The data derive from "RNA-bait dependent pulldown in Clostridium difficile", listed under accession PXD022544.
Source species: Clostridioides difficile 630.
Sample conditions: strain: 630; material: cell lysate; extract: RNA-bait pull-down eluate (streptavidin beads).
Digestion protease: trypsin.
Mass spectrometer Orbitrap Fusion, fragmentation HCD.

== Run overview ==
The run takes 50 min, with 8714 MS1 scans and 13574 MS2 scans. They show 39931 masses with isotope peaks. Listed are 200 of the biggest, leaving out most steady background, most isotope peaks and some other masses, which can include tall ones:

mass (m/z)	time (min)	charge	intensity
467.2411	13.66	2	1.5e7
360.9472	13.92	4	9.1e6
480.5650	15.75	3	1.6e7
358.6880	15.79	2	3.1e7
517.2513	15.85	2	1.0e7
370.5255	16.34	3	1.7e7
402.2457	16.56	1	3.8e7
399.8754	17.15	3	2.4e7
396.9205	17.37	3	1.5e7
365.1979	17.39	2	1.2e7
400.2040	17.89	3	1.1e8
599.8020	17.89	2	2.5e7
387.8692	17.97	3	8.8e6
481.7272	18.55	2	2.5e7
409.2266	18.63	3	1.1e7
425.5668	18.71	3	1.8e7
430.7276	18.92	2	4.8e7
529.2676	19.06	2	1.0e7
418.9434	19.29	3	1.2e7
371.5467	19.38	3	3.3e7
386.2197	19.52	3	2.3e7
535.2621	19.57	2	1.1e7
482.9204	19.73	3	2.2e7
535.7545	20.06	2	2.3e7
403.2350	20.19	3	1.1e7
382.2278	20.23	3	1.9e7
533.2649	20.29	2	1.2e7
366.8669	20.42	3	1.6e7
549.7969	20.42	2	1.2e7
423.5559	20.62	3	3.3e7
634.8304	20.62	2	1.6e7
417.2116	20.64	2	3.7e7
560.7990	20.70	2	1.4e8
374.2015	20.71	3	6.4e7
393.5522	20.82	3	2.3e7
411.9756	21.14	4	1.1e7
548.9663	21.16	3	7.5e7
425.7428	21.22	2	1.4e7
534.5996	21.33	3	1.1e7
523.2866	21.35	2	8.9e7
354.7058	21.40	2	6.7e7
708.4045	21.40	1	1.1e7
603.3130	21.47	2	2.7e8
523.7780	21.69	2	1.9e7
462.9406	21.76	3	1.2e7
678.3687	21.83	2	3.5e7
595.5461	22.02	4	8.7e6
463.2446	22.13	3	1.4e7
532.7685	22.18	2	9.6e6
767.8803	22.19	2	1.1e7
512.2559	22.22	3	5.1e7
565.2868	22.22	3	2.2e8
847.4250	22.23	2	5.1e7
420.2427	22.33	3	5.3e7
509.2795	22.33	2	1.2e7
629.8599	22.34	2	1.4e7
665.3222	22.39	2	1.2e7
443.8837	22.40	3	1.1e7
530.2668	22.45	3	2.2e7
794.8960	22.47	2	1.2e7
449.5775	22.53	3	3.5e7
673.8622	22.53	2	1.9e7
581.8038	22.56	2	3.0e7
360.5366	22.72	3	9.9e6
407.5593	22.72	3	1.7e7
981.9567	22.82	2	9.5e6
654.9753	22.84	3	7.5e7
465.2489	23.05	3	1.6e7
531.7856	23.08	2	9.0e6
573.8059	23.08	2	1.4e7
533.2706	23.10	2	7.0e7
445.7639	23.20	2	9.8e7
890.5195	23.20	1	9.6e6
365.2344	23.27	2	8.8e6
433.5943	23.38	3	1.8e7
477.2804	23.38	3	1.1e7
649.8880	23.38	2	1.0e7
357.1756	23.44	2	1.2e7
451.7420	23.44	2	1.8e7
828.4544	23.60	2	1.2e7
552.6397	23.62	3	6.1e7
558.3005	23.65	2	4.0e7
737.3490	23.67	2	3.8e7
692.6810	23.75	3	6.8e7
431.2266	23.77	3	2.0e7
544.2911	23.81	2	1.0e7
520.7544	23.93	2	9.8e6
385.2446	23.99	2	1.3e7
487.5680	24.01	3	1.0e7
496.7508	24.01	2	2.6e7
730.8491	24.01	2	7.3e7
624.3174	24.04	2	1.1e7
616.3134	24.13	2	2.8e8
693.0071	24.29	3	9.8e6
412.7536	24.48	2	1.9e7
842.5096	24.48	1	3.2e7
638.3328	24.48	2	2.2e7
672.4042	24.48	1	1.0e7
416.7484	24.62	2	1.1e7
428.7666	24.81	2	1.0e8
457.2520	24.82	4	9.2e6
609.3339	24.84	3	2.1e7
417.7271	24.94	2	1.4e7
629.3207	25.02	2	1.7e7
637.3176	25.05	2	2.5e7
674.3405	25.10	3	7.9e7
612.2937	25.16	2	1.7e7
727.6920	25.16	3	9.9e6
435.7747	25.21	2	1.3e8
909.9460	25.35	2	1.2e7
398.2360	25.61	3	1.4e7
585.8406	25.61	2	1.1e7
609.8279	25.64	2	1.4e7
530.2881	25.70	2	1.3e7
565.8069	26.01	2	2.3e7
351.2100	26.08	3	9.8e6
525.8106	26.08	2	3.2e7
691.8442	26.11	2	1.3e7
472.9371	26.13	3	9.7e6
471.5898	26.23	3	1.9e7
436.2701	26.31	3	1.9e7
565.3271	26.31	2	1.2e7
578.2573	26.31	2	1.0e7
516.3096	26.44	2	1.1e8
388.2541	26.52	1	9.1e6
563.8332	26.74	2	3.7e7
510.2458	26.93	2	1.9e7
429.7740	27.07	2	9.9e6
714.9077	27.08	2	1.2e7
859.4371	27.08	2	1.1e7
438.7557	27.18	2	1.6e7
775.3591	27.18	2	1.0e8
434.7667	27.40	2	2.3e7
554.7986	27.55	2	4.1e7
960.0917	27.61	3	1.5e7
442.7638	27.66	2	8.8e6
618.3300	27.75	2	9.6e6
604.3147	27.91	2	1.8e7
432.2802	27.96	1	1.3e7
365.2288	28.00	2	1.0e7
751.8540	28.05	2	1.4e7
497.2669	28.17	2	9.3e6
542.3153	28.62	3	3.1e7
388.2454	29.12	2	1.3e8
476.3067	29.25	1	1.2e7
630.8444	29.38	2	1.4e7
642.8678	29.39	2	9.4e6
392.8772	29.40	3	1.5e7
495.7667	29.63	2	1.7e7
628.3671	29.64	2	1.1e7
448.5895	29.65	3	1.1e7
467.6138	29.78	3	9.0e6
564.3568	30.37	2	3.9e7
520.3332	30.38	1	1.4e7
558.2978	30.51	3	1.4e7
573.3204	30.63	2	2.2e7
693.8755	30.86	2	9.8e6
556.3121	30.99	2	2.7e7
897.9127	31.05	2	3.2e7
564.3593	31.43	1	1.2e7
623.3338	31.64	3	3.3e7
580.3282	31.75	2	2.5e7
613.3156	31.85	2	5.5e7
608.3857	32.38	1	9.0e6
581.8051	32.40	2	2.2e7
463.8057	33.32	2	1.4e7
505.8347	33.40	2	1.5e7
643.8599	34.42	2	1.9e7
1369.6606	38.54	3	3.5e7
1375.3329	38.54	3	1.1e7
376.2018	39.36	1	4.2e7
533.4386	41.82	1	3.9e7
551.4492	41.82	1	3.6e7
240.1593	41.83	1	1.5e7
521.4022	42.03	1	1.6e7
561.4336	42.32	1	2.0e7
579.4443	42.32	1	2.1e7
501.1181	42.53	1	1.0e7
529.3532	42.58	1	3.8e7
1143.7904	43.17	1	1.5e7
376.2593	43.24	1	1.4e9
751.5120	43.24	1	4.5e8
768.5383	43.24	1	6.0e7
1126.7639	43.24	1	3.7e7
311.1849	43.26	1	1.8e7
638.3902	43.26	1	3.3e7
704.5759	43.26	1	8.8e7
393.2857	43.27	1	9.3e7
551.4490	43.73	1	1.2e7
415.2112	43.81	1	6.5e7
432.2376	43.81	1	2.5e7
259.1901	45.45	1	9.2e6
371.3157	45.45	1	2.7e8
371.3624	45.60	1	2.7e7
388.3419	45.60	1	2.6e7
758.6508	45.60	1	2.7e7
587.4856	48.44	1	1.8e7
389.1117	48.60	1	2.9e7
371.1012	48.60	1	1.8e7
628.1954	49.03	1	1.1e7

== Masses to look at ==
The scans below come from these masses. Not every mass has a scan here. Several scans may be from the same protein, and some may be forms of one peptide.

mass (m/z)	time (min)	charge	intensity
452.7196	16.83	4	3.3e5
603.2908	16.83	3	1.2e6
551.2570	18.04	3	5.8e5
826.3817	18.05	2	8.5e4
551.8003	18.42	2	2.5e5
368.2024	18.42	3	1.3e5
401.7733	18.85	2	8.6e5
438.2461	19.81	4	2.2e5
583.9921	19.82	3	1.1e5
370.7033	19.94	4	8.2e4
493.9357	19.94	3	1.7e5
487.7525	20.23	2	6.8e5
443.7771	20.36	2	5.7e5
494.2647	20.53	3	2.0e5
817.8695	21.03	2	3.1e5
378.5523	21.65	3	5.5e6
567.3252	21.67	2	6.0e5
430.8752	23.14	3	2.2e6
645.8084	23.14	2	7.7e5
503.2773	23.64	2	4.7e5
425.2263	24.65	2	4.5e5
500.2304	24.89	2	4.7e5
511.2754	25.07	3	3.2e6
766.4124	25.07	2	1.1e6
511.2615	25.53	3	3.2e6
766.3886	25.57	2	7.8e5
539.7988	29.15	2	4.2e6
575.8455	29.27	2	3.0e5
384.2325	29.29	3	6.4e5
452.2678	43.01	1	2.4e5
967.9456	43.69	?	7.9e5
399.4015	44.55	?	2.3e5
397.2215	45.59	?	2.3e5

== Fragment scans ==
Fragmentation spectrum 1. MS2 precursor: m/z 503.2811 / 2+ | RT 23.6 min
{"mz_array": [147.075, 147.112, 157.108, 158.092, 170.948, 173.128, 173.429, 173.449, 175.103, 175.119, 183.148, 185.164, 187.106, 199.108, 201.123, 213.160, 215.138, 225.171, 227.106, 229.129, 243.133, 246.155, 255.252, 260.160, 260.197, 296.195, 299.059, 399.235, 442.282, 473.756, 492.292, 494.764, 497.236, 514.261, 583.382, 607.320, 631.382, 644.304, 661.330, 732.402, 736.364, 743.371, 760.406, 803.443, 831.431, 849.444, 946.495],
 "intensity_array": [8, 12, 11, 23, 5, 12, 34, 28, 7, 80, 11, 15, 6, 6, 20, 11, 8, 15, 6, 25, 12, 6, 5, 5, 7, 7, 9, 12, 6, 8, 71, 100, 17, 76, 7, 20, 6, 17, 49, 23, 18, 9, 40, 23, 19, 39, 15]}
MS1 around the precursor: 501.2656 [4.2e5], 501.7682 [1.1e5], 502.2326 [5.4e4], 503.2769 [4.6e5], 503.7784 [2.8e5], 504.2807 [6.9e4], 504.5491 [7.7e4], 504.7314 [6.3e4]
Fragment annotation:
175.119,y1
246.155,y2
492.292,y4
607.320,y5
736.364,y6
849.444,y7
399.235,b3
514.261,b4
661.330,b5
831.431,b7
157.108,y1-H2O
158.092,y1-NH3
229.129,y2-NH3
497.236,b4-NH3
644.304,b5-NH3
743.371,b6-NH3
803.443,a7
494.764,precursor-NH3 2+
215.138,internal LE-CO
243.133,internal LE
Candidate peptides: {"RLEDFVAR": 0.90}
From: ABC-type transport system, ATP-binding protein (CD630_07850, Q189Y0)

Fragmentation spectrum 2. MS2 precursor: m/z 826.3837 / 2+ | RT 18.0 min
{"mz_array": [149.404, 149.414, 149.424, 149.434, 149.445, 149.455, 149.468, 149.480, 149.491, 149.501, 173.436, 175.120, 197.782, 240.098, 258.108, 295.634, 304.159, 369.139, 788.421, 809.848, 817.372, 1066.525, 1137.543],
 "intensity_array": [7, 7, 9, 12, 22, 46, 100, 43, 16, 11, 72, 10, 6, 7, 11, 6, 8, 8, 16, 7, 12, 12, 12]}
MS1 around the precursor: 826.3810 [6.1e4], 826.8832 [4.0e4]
Fragment annotation:
175.120,y1
304.159,y2
788.421,y6
1066.525,y8
1137.543,y9
258.108,b2
240.098,b2-H2O
369.139,b3-H2O
817.372,precursor-H2O 2+
Candidate peptides: {"QEEQAYDKQVEER": 0.99}
From: ABC-type transport system, ATP-binding protein (CD630_07850, Q189Y0)

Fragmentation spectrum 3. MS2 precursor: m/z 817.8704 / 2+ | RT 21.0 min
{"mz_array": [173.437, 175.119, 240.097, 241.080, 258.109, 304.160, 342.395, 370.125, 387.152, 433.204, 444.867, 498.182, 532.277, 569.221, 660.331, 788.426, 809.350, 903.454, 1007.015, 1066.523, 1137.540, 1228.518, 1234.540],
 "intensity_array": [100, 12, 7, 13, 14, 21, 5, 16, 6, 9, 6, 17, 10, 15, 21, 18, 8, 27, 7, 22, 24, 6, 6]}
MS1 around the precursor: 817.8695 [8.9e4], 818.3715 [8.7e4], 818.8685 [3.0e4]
Compared with scan 2, this peptide measures about 17.03 Da lighter. Shared peaks include scan 2's y1, y2, y6 and y8. Moved by the same mass: scan 2's b2 to 241.080.
Fragment annotation:
175.119,y1
304.160,y2
433.204,y3
532.277,y4
660.331,y5
788.426,y6
903.454,y7
1066.523,y8
241.080,b2
370.125,b3
498.182,b4
569.221,b5
809.350,precursor-NH3 2+
240.097,internal EQ-H2O
258.109,internal EQ
387.152,internal EEQ
Candidate peptides: {"(pyro)-QEEQAYDKQVEER": 0.99}
From: ABC-type transport system, ATP-binding protein (CD630_07850, Q189Y0)

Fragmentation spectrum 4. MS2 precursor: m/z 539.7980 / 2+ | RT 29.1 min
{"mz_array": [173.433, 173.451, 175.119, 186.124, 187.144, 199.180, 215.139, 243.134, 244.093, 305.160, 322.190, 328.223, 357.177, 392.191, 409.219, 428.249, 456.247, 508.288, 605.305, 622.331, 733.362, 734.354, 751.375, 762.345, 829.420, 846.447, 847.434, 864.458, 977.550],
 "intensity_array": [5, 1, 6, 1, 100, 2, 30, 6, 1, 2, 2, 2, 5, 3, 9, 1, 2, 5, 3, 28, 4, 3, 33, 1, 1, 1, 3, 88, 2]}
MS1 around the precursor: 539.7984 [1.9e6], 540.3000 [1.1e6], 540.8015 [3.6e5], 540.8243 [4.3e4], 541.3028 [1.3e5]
Fragment annotation:
175.119,y1
322.190,y2
409.219,y3
508.288,y4
622.331,y5
751.375,y6
864.458,y7
977.550,y8
215.139,b2
328.223,b3
305.160,y2-NH3
392.191,y3-NH3
605.305,y5-NH3
733.362,y6-H2O
734.354,y6-NH3
846.447,y7-H2O
847.434,y7-NH3
187.144,a2
243.134,internal LE
244.093,internal EN
357.177,internal LEN
456.247,internal LENV
Candidate peptides: {"TILENVSFR": 0.99}
From: ABC-type transport system, ATP-binding protein (CD630_07850, Q189Y0)

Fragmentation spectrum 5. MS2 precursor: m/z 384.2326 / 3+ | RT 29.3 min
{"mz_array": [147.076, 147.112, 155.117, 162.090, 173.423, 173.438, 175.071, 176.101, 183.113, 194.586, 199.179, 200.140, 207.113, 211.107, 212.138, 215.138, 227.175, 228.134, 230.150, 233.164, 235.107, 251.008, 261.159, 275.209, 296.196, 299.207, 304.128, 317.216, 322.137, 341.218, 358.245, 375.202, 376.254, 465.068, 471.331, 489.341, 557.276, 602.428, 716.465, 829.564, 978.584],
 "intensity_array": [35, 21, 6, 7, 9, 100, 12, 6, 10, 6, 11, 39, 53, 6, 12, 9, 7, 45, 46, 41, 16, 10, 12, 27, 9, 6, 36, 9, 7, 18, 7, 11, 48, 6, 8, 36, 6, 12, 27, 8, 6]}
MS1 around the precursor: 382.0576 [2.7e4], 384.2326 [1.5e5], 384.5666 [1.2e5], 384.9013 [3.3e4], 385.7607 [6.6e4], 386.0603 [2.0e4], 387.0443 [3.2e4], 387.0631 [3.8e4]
Fragment annotation:
147.112,y1
275.209,y2
376.254,y3
489.341,y4
602.428,y5
716.465,y6
829.564,y7
175.071,b2
322.137,b3
358.245,y3-H2O
471.331,y4-H2O
304.128,b3-H2O
147.076,a2
341.218,internal LNI
375.202,internal FLN
Candidate peptides: {"SSFLNIITKK": 0.99}
From: ABC-type transport system, ATP-binding protein (CD630_07850, Q189Y0)

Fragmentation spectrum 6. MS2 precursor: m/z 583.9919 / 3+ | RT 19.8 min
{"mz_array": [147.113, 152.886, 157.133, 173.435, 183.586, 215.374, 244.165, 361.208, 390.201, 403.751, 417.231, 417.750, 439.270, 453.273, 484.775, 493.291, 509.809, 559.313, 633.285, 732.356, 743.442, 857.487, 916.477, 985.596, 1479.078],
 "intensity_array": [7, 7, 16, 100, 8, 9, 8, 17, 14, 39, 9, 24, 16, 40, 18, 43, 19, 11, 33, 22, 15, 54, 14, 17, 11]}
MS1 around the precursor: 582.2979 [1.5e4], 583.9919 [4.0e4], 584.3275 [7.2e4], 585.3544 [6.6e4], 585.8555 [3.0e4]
Fragment annotation:
147.113,y1
390.201,y4
633.285,y7
732.356,y8
916.477,y10
361.208,b6 2+
417.750,b7 2+
453.273,b8 2+
509.809,b9 2+
Candidate peptides: {"LRKGEHIALVGAN(deam)GEGK": 0.85}
From: ABC-type transport system, ATP-binding protein (CD630_07850, Q189Y0)

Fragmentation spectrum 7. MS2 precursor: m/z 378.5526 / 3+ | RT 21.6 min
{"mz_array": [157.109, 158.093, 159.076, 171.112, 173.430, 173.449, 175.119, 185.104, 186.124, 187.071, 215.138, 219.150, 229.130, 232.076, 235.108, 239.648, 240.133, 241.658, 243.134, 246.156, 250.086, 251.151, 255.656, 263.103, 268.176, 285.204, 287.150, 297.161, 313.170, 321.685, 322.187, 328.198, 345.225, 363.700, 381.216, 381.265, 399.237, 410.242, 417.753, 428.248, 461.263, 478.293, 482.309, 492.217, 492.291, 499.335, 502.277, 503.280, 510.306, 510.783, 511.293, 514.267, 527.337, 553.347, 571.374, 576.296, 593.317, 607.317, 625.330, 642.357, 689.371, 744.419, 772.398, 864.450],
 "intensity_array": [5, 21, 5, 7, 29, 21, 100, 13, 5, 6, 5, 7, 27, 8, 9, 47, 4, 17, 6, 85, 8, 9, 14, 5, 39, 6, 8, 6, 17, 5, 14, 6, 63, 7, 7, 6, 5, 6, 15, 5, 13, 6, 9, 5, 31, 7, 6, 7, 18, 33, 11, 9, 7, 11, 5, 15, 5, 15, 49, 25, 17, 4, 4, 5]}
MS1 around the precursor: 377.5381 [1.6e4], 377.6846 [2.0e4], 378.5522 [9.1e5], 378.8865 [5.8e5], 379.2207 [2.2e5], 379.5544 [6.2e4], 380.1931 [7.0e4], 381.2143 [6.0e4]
Relative to scan 1, the neutral mass is about 128.09 Da heavier. Shared peaks include scan 1's y1, y2, y4 and y5. Moved by the same mass: that scan's b3 to 527.337 (b4 here), b4 to 642.357 (b5 here).
Fragment annotation:
175.119,y1
246.156,y2
345.225,y3
492.291,y4
607.317,y5
503.280,y8 2+
285.204,b2
527.337,b4
642.357,b5
321.685,b5 2+
157.109,y1-H2O
158.093,y1-NH3
229.130,y2-NH3
328.198,y3-NH3
268.176,b2-NH3
381.265,b3-NH3
510.306,b4-NH3
255.656,b4-NH3 2+
625.330,b5-NH3
313.170,b5-NH3 2+
772.398,b6-NH3
499.335,a4
171.112,internal VA
215.138,internal LE-CO
235.108,internal DF-CO
243.134,internal LE
263.103,internal DF
399.237,internal RLE
Candidate peptides: {"KRLEDFVAR": 0.99}
From: ABC-type transport system, ATP-binding protein (CD630_07850, Q189Y0)

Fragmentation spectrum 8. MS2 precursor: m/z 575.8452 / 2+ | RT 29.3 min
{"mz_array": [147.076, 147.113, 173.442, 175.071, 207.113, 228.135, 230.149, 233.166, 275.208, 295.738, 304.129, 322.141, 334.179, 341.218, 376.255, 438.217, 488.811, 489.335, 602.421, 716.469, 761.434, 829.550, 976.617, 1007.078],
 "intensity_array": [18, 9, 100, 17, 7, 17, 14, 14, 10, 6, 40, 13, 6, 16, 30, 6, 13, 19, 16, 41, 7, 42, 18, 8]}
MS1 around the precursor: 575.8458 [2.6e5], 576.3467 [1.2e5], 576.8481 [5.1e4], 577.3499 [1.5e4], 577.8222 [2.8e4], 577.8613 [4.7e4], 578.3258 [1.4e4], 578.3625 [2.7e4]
Same neutral mass as scan 5, in a different charge state and at about the same time. Shared peaks include that scan's b3, y1, y2, y3, y4, y5, y6 and y7.
Fragment annotation:
147.113,y1
275.208,y2
376.255,y3
489.335,y4
602.421,y5
716.469,y6
829.550,y7
976.617,y8
488.811,y8 2+
175.071,b2
322.141,b3
304.129,b3-H2O
147.076,a2
228.135,internal LN
230.149,internal TK
341.218,internal LNI
Candidate peptides: {"SSFLNIITKK": 0.99}
From: ABC-type transport system, ATP-binding protein (CD630_07850, Q189Y0)

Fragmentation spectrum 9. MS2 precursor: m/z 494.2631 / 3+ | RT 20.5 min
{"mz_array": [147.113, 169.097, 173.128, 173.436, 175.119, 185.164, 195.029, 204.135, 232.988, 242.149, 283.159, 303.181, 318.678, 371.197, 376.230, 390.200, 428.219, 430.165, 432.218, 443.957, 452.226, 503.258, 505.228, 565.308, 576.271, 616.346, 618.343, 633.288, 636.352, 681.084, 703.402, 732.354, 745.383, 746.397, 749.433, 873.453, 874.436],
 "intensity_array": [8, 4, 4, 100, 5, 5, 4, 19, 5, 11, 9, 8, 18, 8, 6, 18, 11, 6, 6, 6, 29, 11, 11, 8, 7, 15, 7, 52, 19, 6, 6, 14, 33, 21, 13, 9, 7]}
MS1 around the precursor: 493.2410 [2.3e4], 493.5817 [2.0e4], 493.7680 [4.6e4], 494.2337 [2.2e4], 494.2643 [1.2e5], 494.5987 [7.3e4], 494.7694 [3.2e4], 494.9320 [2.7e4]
Relative to scan 6, this peptide measures about 269.19 Da lighter. Recurring here: scan 6's y1, y4, y7 and y8. Shifted by that mass, divided by the ion's charge: that scan's b7 2+ to 283.159 (b5 2+ here), b8 2+ to 318.678 (b6 2+ here).
Fragment annotation:
147.113,y1
204.135,y2
390.200,y4
505.228,y5
576.271,y6
633.288,y7
732.354,y8
452.226,b4
565.308,b5
283.159,b5 2+
636.352,b6
318.678,b6 2+
749.433,b7
169.097,b2-NH3
618.343,b6-H2O
Candidate peptides: {"KGEHIALVGAN(deam)GEGK": 0.99}
From: ABC-type transport system, ATP-binding protein (CD630_07850, Q189Y0)

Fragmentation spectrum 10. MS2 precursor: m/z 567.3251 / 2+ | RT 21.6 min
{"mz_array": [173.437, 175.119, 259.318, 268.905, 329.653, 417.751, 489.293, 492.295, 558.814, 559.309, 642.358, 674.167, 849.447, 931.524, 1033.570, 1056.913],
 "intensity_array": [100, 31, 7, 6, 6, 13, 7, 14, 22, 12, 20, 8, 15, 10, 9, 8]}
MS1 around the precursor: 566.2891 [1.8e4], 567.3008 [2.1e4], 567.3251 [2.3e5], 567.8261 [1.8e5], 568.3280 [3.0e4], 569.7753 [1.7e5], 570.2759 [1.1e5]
Same neutral mass as scan 7, at another charge and at about the same time. Recurring here: scan 7's b5, y1 and y4.
Fragment annotation:
175.119,y1
492.295,y4
849.447,y7
642.358,b5
558.814,precursor-NH3 2+
Candidate peptides: {"KRLEDFVAR": 0.90}
From: ABC-type transport system, ATP-binding protein (CD630_07850, Q189Y0)

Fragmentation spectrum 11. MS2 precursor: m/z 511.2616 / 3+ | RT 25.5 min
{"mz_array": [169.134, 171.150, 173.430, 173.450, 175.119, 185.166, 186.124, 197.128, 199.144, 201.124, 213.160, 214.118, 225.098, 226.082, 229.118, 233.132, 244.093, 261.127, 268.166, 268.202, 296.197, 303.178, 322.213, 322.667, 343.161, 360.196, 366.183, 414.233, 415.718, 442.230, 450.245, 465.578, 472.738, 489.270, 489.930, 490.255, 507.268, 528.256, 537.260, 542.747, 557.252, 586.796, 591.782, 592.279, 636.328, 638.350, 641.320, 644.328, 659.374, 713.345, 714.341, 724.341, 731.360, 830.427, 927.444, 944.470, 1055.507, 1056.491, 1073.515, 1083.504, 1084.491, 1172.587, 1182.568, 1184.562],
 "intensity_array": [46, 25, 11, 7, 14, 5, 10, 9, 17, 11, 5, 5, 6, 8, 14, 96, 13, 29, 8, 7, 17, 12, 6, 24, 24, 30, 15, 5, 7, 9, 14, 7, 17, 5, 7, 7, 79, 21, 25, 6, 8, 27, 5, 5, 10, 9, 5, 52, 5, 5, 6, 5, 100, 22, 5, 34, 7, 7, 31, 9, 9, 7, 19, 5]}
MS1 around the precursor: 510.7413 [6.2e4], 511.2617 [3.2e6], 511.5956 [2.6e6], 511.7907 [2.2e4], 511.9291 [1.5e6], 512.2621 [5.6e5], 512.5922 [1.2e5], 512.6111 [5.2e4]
Fragment annotation:
175.119,y1
303.178,y3
450.245,y4
507.268,y5
644.328,y6
322.667,y6 2+
731.360,y7
366.183,y7 2+
830.427,y8
415.718,y8 2+
944.470,y9
472.738,y9 2+
1073.515,y10
537.260,y10 2+
1172.587,y11
586.796,y11 2+
636.328,y12 2+
261.127,b2
360.196,b3
713.345,y7-H2O
927.444,y9-NH3
1055.507,y10-H2O
1056.491,y10-NH3
528.256,y10-H2O 2+
197.128,b2-CH4SO
296.197,b3-CH4SO
638.350,b6-CH4SO
233.132,a2
489.930,precursor-CH4SO 3+
171.150,internal VV-CO
185.166,internal LV-CO
186.124,internal NV-CO
199.144,internal VV
201.124,internal VE-CO
213.160,internal LV
214.118,internal NV
225.098,internal SH
226.082,internal EN-H2O
229.118,internal VE
244.093,internal EN
343.161,internal VEN
442.230,internal VVEN
Candidate peptides: {"M(ox)LVVENVSHGFGAR": 0.99}
From: ABC-type transport system, ATP-binding protein (CD630_07850, Q189Y0)

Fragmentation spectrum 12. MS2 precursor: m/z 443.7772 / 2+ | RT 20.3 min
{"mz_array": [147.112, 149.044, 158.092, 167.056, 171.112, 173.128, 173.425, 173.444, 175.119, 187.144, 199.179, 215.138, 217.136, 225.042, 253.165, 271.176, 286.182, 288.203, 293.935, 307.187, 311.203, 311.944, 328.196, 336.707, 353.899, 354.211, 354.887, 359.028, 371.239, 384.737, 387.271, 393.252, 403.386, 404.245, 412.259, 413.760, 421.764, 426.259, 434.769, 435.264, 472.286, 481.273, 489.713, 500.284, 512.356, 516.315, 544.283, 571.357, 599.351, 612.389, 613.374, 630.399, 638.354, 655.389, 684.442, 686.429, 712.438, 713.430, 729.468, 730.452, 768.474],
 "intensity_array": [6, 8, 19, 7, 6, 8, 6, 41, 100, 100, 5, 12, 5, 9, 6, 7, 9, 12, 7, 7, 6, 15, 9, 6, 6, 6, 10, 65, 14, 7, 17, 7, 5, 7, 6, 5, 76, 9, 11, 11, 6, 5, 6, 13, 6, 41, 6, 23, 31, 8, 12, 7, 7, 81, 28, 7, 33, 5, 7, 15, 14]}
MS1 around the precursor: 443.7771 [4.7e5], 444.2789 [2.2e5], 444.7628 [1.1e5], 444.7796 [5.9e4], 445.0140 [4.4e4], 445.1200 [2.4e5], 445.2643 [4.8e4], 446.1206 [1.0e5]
Fragment annotation:
175.119,y1
288.203,y2
387.271,y3
516.315,y4
336.707,y5 2+
393.252,y6 2+
215.138,b2
371.239,b3
500.284,b4
599.351,b5
712.438,b6
158.092,y1-NH3
271.176,y2-NH3
655.389,y5-NH3
328.196,y5-NH3 2+
768.474,y6-NH3
384.737,y6-NH3 2+
354.211,b3-NH3
187.144,a2
472.286,a4
571.357,a5
684.442,a6
434.769,precursor-H2O 2+
435.264,precursor-NH3 2+
Candidate peptides: {"TIREVLR": 0.99}
From: ABC-type transport system, ATP-binding protein (CD630_07850, Q189Y0)

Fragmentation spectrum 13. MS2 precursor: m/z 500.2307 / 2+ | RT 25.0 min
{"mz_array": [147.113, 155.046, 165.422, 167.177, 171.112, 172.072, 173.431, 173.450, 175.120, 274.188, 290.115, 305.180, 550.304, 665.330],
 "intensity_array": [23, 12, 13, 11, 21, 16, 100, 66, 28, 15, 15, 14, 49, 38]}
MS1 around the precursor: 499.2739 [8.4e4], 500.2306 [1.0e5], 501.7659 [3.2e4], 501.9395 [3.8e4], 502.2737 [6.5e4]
Fragment annotation:
175.120,y1
274.188,y2
550.304,y4
665.330,y5
172.072,b2
155.046,b2-NH3
Candidate peptides: {"GNYDEFVR": 0.99}
From: ABC-type transport system, ATP-binding protein (CD630_07850, Q189Y0)

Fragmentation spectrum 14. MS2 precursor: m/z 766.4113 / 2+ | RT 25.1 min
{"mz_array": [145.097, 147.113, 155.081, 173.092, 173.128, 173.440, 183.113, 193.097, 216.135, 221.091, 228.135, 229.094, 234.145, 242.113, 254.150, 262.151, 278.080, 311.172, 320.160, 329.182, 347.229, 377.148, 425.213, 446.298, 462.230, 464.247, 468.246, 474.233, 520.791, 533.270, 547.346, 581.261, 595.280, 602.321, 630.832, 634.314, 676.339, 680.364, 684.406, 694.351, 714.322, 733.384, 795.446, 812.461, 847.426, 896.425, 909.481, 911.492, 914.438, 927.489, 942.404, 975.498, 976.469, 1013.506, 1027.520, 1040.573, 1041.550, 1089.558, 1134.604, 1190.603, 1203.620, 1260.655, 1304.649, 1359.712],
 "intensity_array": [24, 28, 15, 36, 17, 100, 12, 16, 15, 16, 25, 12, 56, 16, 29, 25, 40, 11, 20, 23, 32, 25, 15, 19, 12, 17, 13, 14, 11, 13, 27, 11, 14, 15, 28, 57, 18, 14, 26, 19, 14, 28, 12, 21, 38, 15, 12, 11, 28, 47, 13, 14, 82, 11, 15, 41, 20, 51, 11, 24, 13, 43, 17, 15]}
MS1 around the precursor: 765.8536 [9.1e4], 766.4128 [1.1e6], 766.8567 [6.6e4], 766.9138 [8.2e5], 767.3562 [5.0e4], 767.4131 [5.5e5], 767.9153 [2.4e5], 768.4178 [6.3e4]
Fragment annotation:
147.113,y1
234.145,y2
347.229,y3
446.298,y4
547.346,y5
684.406,y6
812.461,y7
927.489,y8
464.247,y8 2+
1040.573,y9
520.791,y9 2+
602.321,y10 2+
1260.655,y11
630.832,y11 2+
1359.712,y12
680.364,y12 2+
173.092,b2
329.182,b4
216.135,y2-H2O
909.481,y8-H2O
155.081,b2-H2O
254.150,b3-H2O
311.172,b4-H2O
474.233,b5-H2O
145.097,a2
193.097,internal GY-CO
221.091,internal GY
320.160,internal VGY
Candidate peptides: {"ATVGYLDQHTVLSK": 0.99}
From: ABC-type transport system, ATP-binding protein (CD630_07850, Q189Y0)

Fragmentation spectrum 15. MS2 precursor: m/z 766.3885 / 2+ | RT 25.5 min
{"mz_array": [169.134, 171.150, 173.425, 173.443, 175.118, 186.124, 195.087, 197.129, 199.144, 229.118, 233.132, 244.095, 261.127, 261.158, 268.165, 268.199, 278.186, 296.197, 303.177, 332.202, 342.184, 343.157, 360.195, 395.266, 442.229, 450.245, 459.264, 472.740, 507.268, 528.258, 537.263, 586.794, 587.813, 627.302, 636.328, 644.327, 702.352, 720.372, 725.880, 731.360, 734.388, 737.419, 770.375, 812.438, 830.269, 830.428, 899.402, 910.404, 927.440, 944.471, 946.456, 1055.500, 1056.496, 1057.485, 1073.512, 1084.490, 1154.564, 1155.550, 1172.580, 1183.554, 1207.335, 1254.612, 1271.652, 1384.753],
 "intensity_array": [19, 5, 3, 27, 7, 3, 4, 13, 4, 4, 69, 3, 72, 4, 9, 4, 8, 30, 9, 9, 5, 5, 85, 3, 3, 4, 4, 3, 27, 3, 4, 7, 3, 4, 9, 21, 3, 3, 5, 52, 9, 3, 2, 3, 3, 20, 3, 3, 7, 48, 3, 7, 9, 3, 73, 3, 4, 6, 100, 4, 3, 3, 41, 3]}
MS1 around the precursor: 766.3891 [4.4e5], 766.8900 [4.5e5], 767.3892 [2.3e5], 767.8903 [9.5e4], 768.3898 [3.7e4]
Same neutral mass as scan 11, at another charge and at about the same time. Recurring here: scan 11's y8, y9, y9 2+, y10, y10 2+, y11, y11 2+ and y12 2+.
Fragment annotation:
175.118,y1
303.177,y3
450.245,y4
507.268,y5
644.327,y6
731.360,y7
830.428,y8
944.471,y9
472.740,y9 2+
1073.512,y10
537.263,y10 2+
1172.580,y11
586.794,y11 2+
1271.652,y12
636.328,y12 2+
261.127,b2
360.195,b3
459.264,b4
702.352,b6
627.302,y6-NH3
927.440,y9-NH3
1055.500,y10-H2O
1056.496,y10-NH3
528.258,y10-H2O 2+
1154.564,y11-H2O
1155.550,y11-NH3
1254.612,y12-NH3
197.129,b2-CH4SO
296.197,b3-CH4SO
342.184,b3-H2O
395.266,b4-CH4SO
737.419,b7-CH4SO
233.132,a2
332.202,a3
734.388,precursor-CH4SO 2+
171.150,internal VV-CO
195.087,internal HG
199.144,internal VV
229.118,internal VE
244.095,internal EN
442.229,internal VVEN
Candidate peptides: {"M(ox)LVVENVSHGFGAR": 0.99}
From: ABC-type transport system, ATP-binding protein (CD630_07850, Q189Y0)

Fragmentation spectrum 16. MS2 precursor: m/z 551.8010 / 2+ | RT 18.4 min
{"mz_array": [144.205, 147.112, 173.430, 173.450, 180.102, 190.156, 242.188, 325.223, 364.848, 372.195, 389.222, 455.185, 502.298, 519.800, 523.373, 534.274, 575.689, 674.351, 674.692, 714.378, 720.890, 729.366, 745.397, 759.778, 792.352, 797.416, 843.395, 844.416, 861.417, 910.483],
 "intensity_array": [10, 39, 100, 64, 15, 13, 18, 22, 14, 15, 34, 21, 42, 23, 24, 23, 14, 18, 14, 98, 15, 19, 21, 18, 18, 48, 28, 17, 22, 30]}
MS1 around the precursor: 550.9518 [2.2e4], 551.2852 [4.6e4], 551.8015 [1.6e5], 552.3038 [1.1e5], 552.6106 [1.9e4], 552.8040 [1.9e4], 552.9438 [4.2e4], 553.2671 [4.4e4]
Fragment annotation:
147.112,y1
502.298,y5
714.378,y7
861.417,y8
242.188,b2
389.222,b3
729.366,b7
843.395,b8
797.416,y8-CH4SO
325.223,b3-CH4SO
372.195,b3-NH3
519.800,precursor-CH4SO 2+
Candidate peptides: {"KLM(ox)PDAGNIK": 0.99}
From: ABC-type transport system, ATP-binding protein (CD630_07850, Q189Y0)

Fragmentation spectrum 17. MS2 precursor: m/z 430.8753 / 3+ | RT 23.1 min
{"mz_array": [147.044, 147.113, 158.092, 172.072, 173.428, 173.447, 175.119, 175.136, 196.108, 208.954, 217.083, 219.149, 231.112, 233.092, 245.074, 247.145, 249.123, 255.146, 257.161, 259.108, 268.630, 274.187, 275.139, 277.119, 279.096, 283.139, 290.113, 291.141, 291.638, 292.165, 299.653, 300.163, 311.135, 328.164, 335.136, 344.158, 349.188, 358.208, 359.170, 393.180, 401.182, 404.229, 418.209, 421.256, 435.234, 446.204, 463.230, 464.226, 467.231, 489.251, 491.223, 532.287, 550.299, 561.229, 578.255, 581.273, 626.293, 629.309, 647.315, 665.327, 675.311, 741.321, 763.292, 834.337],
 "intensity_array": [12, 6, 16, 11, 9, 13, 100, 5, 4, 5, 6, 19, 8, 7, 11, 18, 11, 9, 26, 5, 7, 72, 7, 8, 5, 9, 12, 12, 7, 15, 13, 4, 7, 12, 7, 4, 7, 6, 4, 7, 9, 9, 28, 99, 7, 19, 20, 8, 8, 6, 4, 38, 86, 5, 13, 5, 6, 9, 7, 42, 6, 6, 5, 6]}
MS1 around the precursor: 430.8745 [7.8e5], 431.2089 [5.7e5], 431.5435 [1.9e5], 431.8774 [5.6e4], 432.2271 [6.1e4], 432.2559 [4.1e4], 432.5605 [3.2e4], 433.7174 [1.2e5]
Relative to scan 13, this peptide measures about 291.16 Da heavier. Shared peaks include scan 13's y1, y2, y4 and y5. Moved by the same mass: that scan's b2 to 463.230 (b4 here).
Fragment annotation:
175.119,y1
274.187,y2
421.256,y3
550.299,y4
665.327,y5
292.165,b2
349.188,b3
463.230,b4
626.293,b5
741.321,b6
158.092,y1-NH3
257.161,y2-NH3
404.229,y3-NH3
532.287,y4-H2O
647.315,y5-H2O
491.223,y8-H2O 2+
275.139,b2-NH3
446.204,b4-NH3
435.234,a4
172.072,internal GN
219.149,internal FV-CO
247.145,internal FV
249.123,internal EF-CO
259.108,internal EF-H2O
277.119,internal EF
279.096,internal YD
335.136,internal GNY
Candidate peptides: {"YKGNYDEFVR": 0.99}
From: ABC-type transport system, ATP-binding protein (CD630_07850, Q189Y0)

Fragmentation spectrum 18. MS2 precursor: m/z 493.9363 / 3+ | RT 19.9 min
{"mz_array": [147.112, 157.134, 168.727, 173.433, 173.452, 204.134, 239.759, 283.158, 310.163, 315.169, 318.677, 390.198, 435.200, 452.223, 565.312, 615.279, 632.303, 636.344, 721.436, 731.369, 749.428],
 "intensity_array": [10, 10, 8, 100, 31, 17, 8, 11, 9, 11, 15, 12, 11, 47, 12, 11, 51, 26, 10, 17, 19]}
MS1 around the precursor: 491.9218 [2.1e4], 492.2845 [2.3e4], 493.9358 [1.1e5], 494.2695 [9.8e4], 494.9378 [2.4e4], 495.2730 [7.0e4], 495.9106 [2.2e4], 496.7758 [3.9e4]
Relative to scan 9, this peptide measures about 0.98 Da lighter. Shared peaks include that scan's b5, b5 2+, b6, b6 2+, b7, y1, y2 and y4. Moved by the same mass: that scan's y7 to 632.303, y8 to 731.369.
Fragment annotation:
147.112,y1
204.134,y2
390.198,y4
632.303,y7
731.369,y8
315.169,b3
452.223,b4
565.312,b5
283.158,b5 2+
636.344,b6
318.677,b6 2+
749.428,b7
615.279,y7-NH3
435.200,b4-NH3
310.163,b6-NH3 2+
721.436,a7
Candidate peptides: {"KGEHIALVGANGEGK": 0.99}
From: ABC-type transport system, ATP-binding protein (CD630_07850, Q189Y0)

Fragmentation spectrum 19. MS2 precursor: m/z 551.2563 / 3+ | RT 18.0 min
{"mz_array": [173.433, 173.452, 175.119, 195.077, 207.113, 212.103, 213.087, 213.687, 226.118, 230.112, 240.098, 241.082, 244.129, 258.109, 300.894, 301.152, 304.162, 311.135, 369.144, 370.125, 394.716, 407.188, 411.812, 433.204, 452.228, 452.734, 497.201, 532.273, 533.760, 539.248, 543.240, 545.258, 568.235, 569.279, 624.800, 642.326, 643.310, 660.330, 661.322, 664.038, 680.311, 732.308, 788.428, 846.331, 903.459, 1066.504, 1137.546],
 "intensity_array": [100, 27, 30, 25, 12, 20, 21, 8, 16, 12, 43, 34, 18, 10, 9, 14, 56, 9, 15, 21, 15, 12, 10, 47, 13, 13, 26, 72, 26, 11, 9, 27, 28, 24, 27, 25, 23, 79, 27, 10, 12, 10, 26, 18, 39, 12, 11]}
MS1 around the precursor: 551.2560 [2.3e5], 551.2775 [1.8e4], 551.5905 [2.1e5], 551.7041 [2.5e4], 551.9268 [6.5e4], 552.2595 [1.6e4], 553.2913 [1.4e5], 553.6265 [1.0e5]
The same neutral mass as scan 2, in a different charge state and at about the same time. The peaks in common include scan 2's b2, y1, y2, y6, y8 and y9.
Fragment annotation:
175.119,y1
304.162,y2
433.204,y3
532.273,y4
660.330,y5
788.428,y6
394.716,y6 2+
903.459,y7
452.228,y7 2+
1066.504,y8
533.760,y8 2+
1137.546,y9
569.279,y9 2+
258.109,b2
642.326,y5-H2O
643.310,y5-NH3
624.800,y10-NH3 2+
240.098,b2-H2O
241.082,b2-NH3
369.144,b3-H2O
370.125,b3-NH3
497.201,b4-H2O
568.235,b5-H2O
846.331,b7-H2O
230.112,a2
545.258,precursor-H2O 3+
244.129,internal DK
452.734,y7 2+ isotope
Candidate peptides: {"QEEQAYDKQVEER": 0.99}
From: ABC-type transport system, ATP-binding protein (CD630_07850, Q189Y0)

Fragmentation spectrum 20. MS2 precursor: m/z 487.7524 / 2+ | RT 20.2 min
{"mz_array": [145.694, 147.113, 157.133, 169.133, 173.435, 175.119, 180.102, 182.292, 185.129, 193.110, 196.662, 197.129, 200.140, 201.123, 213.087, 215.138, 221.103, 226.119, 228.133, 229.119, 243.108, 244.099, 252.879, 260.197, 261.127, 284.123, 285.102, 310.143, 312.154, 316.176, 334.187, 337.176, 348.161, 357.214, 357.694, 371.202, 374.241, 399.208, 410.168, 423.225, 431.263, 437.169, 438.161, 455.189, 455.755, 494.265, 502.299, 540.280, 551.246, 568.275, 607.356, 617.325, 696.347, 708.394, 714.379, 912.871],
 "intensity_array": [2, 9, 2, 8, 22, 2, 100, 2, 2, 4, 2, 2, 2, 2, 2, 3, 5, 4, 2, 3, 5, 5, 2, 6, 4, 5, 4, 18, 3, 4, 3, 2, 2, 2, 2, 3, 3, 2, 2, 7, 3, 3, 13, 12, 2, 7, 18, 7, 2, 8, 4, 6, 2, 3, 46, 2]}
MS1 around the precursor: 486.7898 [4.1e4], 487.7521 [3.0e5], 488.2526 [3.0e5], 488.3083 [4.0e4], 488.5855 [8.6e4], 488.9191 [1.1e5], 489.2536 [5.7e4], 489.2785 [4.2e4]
Relative to scan 16, this peptide measures about 128.10 Da lighter. The peaks in common include that scan's y1, y5 and y7. Moved by the same mass: that scan's b3 to 261.127 (b2 here).
Fragment annotation:
147.113,y1
260.197,y2
374.241,y3
431.263,y4
502.299,y5
617.325,y6
714.379,y7
357.694,y7 2+
261.127,b2
357.214,y3-NH3
197.129,b2-CH4SO
455.755,precursor-CH4SO 2+
243.108,internal AGN
284.123,internal PDA
455.189,internal PDAGN
568.275,internal PDAGNI
Candidate peptides: {"LM(ox)PDAGNIK": 0.99}
From: ABC-type transport system, ATP-binding protein (CD630_07850, Q189Y0)

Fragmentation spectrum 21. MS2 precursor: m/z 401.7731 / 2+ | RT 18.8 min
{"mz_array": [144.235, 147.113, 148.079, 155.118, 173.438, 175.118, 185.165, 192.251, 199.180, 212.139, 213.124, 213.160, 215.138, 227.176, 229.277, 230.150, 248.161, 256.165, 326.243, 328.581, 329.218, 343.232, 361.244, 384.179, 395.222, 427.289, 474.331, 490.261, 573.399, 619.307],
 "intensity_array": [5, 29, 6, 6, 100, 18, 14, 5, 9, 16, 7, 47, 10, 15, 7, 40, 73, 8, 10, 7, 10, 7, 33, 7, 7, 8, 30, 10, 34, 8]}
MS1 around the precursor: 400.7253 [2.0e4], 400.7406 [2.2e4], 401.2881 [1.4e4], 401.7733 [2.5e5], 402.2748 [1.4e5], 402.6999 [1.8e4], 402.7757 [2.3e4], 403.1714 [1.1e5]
Fragment annotation:
147.113,y1
248.161,y2
361.244,y3
474.331,y4
573.399,y5
230.150,b2
329.218,b3
343.232,y3-H2O
212.139,b2-H2O
213.124,b2-NH3
185.165,internal VL-CO
199.180,internal LL-CO
213.160,internal VL
215.138,internal LT
227.176,internal LL
326.243,internal VLL
427.289,internal VLLT
Candidate peptides: {"TKVLLTK": 0.99}
From: ABC-type transport system, ATP-binding protein (CD630_07850, Q189Y0)

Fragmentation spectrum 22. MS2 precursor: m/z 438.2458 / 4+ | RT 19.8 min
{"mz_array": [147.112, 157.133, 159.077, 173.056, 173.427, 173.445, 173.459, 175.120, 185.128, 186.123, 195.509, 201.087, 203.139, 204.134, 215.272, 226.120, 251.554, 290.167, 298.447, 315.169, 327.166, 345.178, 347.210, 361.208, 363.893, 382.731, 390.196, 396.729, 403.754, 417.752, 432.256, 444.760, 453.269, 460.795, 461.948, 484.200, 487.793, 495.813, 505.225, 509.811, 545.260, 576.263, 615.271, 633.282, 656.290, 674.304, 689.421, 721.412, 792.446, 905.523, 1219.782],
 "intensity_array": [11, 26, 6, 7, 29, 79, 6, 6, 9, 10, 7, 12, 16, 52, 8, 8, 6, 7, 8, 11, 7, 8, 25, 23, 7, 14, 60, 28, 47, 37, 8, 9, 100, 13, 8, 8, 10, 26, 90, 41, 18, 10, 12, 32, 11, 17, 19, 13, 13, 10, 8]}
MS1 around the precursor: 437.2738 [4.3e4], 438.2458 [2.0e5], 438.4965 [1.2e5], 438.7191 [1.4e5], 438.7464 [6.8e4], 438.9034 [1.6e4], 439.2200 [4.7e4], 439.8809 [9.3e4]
The same neutral mass as scan 6, in a different charge state and at about the same time. Shared peaks include scan 6's b6 2+, b7 2+, b8 2+, b9 2+, y1, y4 and y7.
Fragment annotation:
147.112,y1
204.134,y2
390.196,y4
505.225,y5
576.263,y6
633.282,y7
721.412,b6
361.208,b6 2+
417.752,b7 2+
905.523,b8
453.269,b8 2+
509.811,b9 2+
186.123,y2-H2O
315.169,y3-H2O
615.271,y7-H2O
444.760,b8-NH3 2+
157.133,internal IA-CO
173.056,internal N(deam)G
185.128,internal IA
Candidate peptides: {"LRKGEHIALVGAN(deam)GEGK": 0.99}
From: ABC-type transport system, ATP-binding protein (CD630_07850, Q189Y0)

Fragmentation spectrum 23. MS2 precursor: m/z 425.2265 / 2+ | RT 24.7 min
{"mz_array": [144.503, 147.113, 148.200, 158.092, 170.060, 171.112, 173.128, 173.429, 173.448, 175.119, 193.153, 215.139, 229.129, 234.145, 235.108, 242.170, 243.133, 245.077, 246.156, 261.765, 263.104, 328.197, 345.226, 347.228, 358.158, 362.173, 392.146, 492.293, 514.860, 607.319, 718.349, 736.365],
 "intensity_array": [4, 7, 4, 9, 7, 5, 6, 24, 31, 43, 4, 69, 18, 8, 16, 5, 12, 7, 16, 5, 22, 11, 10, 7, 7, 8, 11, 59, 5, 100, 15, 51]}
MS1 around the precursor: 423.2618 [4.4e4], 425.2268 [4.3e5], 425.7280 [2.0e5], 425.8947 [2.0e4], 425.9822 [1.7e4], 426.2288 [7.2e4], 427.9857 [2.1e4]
Compared with scan 1, this peptide measures about 156.11 Da lighter. Recurring here: scan 1's y1, y2, y4, y5 and y6. Shifted by that mass: that scan's b3 to 243.133 (b2 here), b4 to 358.158 (b3 here).
Fragment annotation:
175.119,y1
246.156,y2
345.226,y3
492.293,y4
607.319,y5
736.365,y6
243.133,b2
358.158,b3
158.092,y1-NH3
229.129,y2-NH3
328.197,y3-NH3
718.349,y6-H2O
215.139,a2
171.112,internal VA
235.108,internal DF-CO
245.077,internal ED
263.104,internal DF
362.173,internal DFV
392.146,internal EDF
Candidate peptides: {"LEDFVAR": 0.99}
From: ABC-type transport system, ATP-binding protein (CD630_07850, Q189Y0)

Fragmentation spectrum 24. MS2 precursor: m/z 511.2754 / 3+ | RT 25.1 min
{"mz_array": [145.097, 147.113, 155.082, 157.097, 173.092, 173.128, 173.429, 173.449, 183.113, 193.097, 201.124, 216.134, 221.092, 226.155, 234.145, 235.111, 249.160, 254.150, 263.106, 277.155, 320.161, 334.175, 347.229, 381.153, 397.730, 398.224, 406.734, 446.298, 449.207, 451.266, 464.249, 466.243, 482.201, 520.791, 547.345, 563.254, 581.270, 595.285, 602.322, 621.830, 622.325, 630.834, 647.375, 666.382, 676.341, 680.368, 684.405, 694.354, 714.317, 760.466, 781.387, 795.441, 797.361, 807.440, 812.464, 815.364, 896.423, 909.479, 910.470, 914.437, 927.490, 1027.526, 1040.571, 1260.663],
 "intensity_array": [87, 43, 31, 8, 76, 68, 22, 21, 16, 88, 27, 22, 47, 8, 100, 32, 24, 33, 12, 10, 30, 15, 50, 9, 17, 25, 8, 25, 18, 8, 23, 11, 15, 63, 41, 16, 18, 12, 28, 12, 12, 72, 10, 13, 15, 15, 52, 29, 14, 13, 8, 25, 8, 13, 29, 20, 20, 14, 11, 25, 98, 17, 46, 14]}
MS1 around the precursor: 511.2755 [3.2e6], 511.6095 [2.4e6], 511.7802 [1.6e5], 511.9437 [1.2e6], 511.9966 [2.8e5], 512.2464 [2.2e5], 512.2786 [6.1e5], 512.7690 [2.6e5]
The same neutral mass as scan 14, at another charge and at about the same time. Shared peaks include scan 14's y8, y8 2+, y9, y9 2+, y10 2+, y11, y11 2+ and y12 2+.
Fragment annotation:
147.113,y1
234.145,y2
347.229,y3
446.298,y4
547.345,y5
684.405,y6
812.464,y7
406.734,y7 2+
927.490,y8
464.249,y8 2+
1040.571,y9
520.791,y9 2+
602.322,y10 2+
1260.663,y11
630.834,y11 2+
680.368,y12 2+
173.092,b2
216.134,y2-H2O
795.441,y7-NH3
397.730,y7-H2O 2+
398.224,y7-NH3 2+
909.479,y8-H2O
910.470,y8-NH3
621.830,y11-H2O 2+
622.325,y11-NH3 2+
155.082,b2-H2O
254.150,b3-H2O
145.097,a2
157.097,internal VG
173.128,internal TV-CO
183.113,internal TV-H2O
193.097,internal GY-CO
201.124,internal TV
221.092,internal GY
249.160,internal YL-CO
277.155,internal YL
320.161,internal VGY
334.175,internal GYL
381.153,internal DQH
451.266,internal HTVL
466.243,internal QHTV
482.201,internal DQHT
Candidate peptides: {"ATVGYLDQHTVLSK": 0.99}
From: ABC-type transport system, ATP-binding protein (CD630_07850, Q189Y0)

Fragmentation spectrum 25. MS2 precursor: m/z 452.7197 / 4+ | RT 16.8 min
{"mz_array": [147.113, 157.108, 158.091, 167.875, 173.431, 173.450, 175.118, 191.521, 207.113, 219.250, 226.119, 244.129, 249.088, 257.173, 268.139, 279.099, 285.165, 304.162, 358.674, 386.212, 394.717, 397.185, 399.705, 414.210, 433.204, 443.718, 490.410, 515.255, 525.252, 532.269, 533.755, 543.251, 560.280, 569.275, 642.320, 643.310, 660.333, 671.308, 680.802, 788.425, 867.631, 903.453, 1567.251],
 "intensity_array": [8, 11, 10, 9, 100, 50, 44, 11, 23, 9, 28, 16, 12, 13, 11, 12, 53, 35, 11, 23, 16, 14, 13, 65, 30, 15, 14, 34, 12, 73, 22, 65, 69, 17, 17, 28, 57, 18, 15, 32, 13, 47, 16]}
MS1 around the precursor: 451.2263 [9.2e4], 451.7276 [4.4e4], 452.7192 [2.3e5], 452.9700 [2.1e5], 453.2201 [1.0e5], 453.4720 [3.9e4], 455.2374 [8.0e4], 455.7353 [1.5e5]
Compared with scan 2, this peptide measures about 156.10 Da heavier. The peaks in common include that scan's y1, y2 and y6. Shifted by that mass: that scan's b2 to 414.210 (b3 here).
Fragment annotation:
175.118,y1
304.162,y2
433.204,y3
532.269,y4
660.333,y5
788.425,y6
394.717,y6 2+
903.453,y7
533.755,y8 2+
569.275,y9 2+
285.165,b2
414.210,b3
543.251,b4
671.308,b5
157.108,y1-H2O
158.091,y1-NH3
515.255,y4-NH3
642.320,y5-H2O
643.310,y5-NH3
443.718,y7-NH3 2+
560.280,y9-H2O 2+
268.139,b2-NH3
397.185,b3-NH3
257.173,a2
386.212,a3
244.129,internal DK
279.099,internal YD
Candidate peptides: {"RQEEQAYDKQVEER": 0.99}
From: ABC-type transport system, ATP-binding protein (CD630_07850, Q189Y0)

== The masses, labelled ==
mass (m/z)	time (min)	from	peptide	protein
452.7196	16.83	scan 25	RQEEQAYDKQVEER	ABC-type transport system, ATP-binding protein (Q189Y0)
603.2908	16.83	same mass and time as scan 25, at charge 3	RQEEQAYDKQVEER	ABC-type transport system, ATP-binding protein (Q189Y0)
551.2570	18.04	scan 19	QEEQAYDKQVEER	ABC-type transport system, ATP-binding protein (Q189Y0)
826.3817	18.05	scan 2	QEEQAYDKQVEER	ABC-type transport system, ATP-binding protein (Q189Y0)
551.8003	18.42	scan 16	KLM(ox)PDAGNIK	ABC-type transport system, ATP-binding protein (Q189Y0)
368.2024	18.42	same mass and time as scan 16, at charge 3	KLM(ox)PDAGNIK	ABC-type transport system, ATP-binding protein (Q189Y0)
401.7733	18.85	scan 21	TKVLLTK	ABC-type transport system, ATP-binding protein (Q189Y0)
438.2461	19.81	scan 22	LRKGEHIALVGAN(deam)GEGK	ABC-type transport system, ATP-binding protein (Q189Y0)
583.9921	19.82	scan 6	LRKGEHIALVGAN(deam)GEGK	ABC-type transport system, ATP-binding protein (Q189Y0)
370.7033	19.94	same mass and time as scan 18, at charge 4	KGEHIALVGANGEGK	ABC-type transport system, ATP-binding protein (Q189Y0)
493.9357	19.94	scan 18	KGEHIALVGANGEGK	ABC-type transport system, ATP-binding protein (Q189Y0)
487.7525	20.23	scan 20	LM(ox)PDAGNIK	ABC-type transport system, ATP-binding protein (Q189Y0)
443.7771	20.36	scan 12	TIREVLR	ABC-type transport system, ATP-binding protein (Q189Y0)
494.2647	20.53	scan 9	KGEHIALVGAN(deam)GEGK	ABC-type transport system, ATP-binding protein (Q189Y0)
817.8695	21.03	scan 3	(pyro)-QEEQAYDKQVEER	ABC-type transport system, ATP-binding protein (Q189Y0)
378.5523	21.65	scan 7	KRLEDFVAR	ABC-type transport system, ATP-binding protein (Q189Y0)
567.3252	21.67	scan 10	KRLEDFVAR	ABC-type transport system, ATP-binding protein (Q189Y0)
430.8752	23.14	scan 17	YKGNYDEFVR	ABC-type transport system, ATP-binding protein (Q189Y0)
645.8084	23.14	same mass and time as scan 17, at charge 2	YKGNYDEFVR	ABC-type transport system, ATP-binding protein (Q189Y0)
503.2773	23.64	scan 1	RLEDFVAR	ABC-type transport system, ATP-binding protein (Q189Y0)
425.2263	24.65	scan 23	LEDFVAR	ABC-type transport system, ATP-binding protein (Q189Y0)
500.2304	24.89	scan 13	GNYDEFVR	ABC-type transport system, ATP-binding protein (Q189Y0)
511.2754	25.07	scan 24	ATVGYLDQHTVLSK	ABC-type transport system, ATP-binding protein (Q189Y0)
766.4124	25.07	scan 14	ATVGYLDQHTVLSK	ABC-type transport system, ATP-binding protein (Q189Y0)
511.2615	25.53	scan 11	M(ox)LVVENVSHGFGAR	ABC-type transport system, ATP-binding protein (Q189Y0)
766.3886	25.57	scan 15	M(ox)LVVENVSHGFGAR	ABC-type transport system, ATP-binding protein (Q189Y0)
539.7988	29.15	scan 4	TILENVSFR	ABC-type transport system, ATP-binding protein (Q189Y0)
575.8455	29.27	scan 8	SSFLNIITKK	ABC-type transport system, ATP-binding protein (Q189Y0)
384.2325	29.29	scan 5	SSFLNIITKK	ABC-type transport system, ATP-binding protein (Q189Y0)
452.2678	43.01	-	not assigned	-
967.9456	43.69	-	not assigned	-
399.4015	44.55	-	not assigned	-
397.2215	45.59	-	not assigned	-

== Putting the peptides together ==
- Scans 1, 2, 3, 4, 5, 6, 7, 8, 9, 10, 11, 12, 13, 14, 15, 16, 17, 18, 19, 20, 21, 22, 23, 24 and 25: 17 peptides of ABC-type transport system, ATP-binding protein (CD630_07850, Q189Y0). These scans cover residues 1-59, 64-77, 80-86, 167-173, 238-247 and 254-276 of its 516 residues.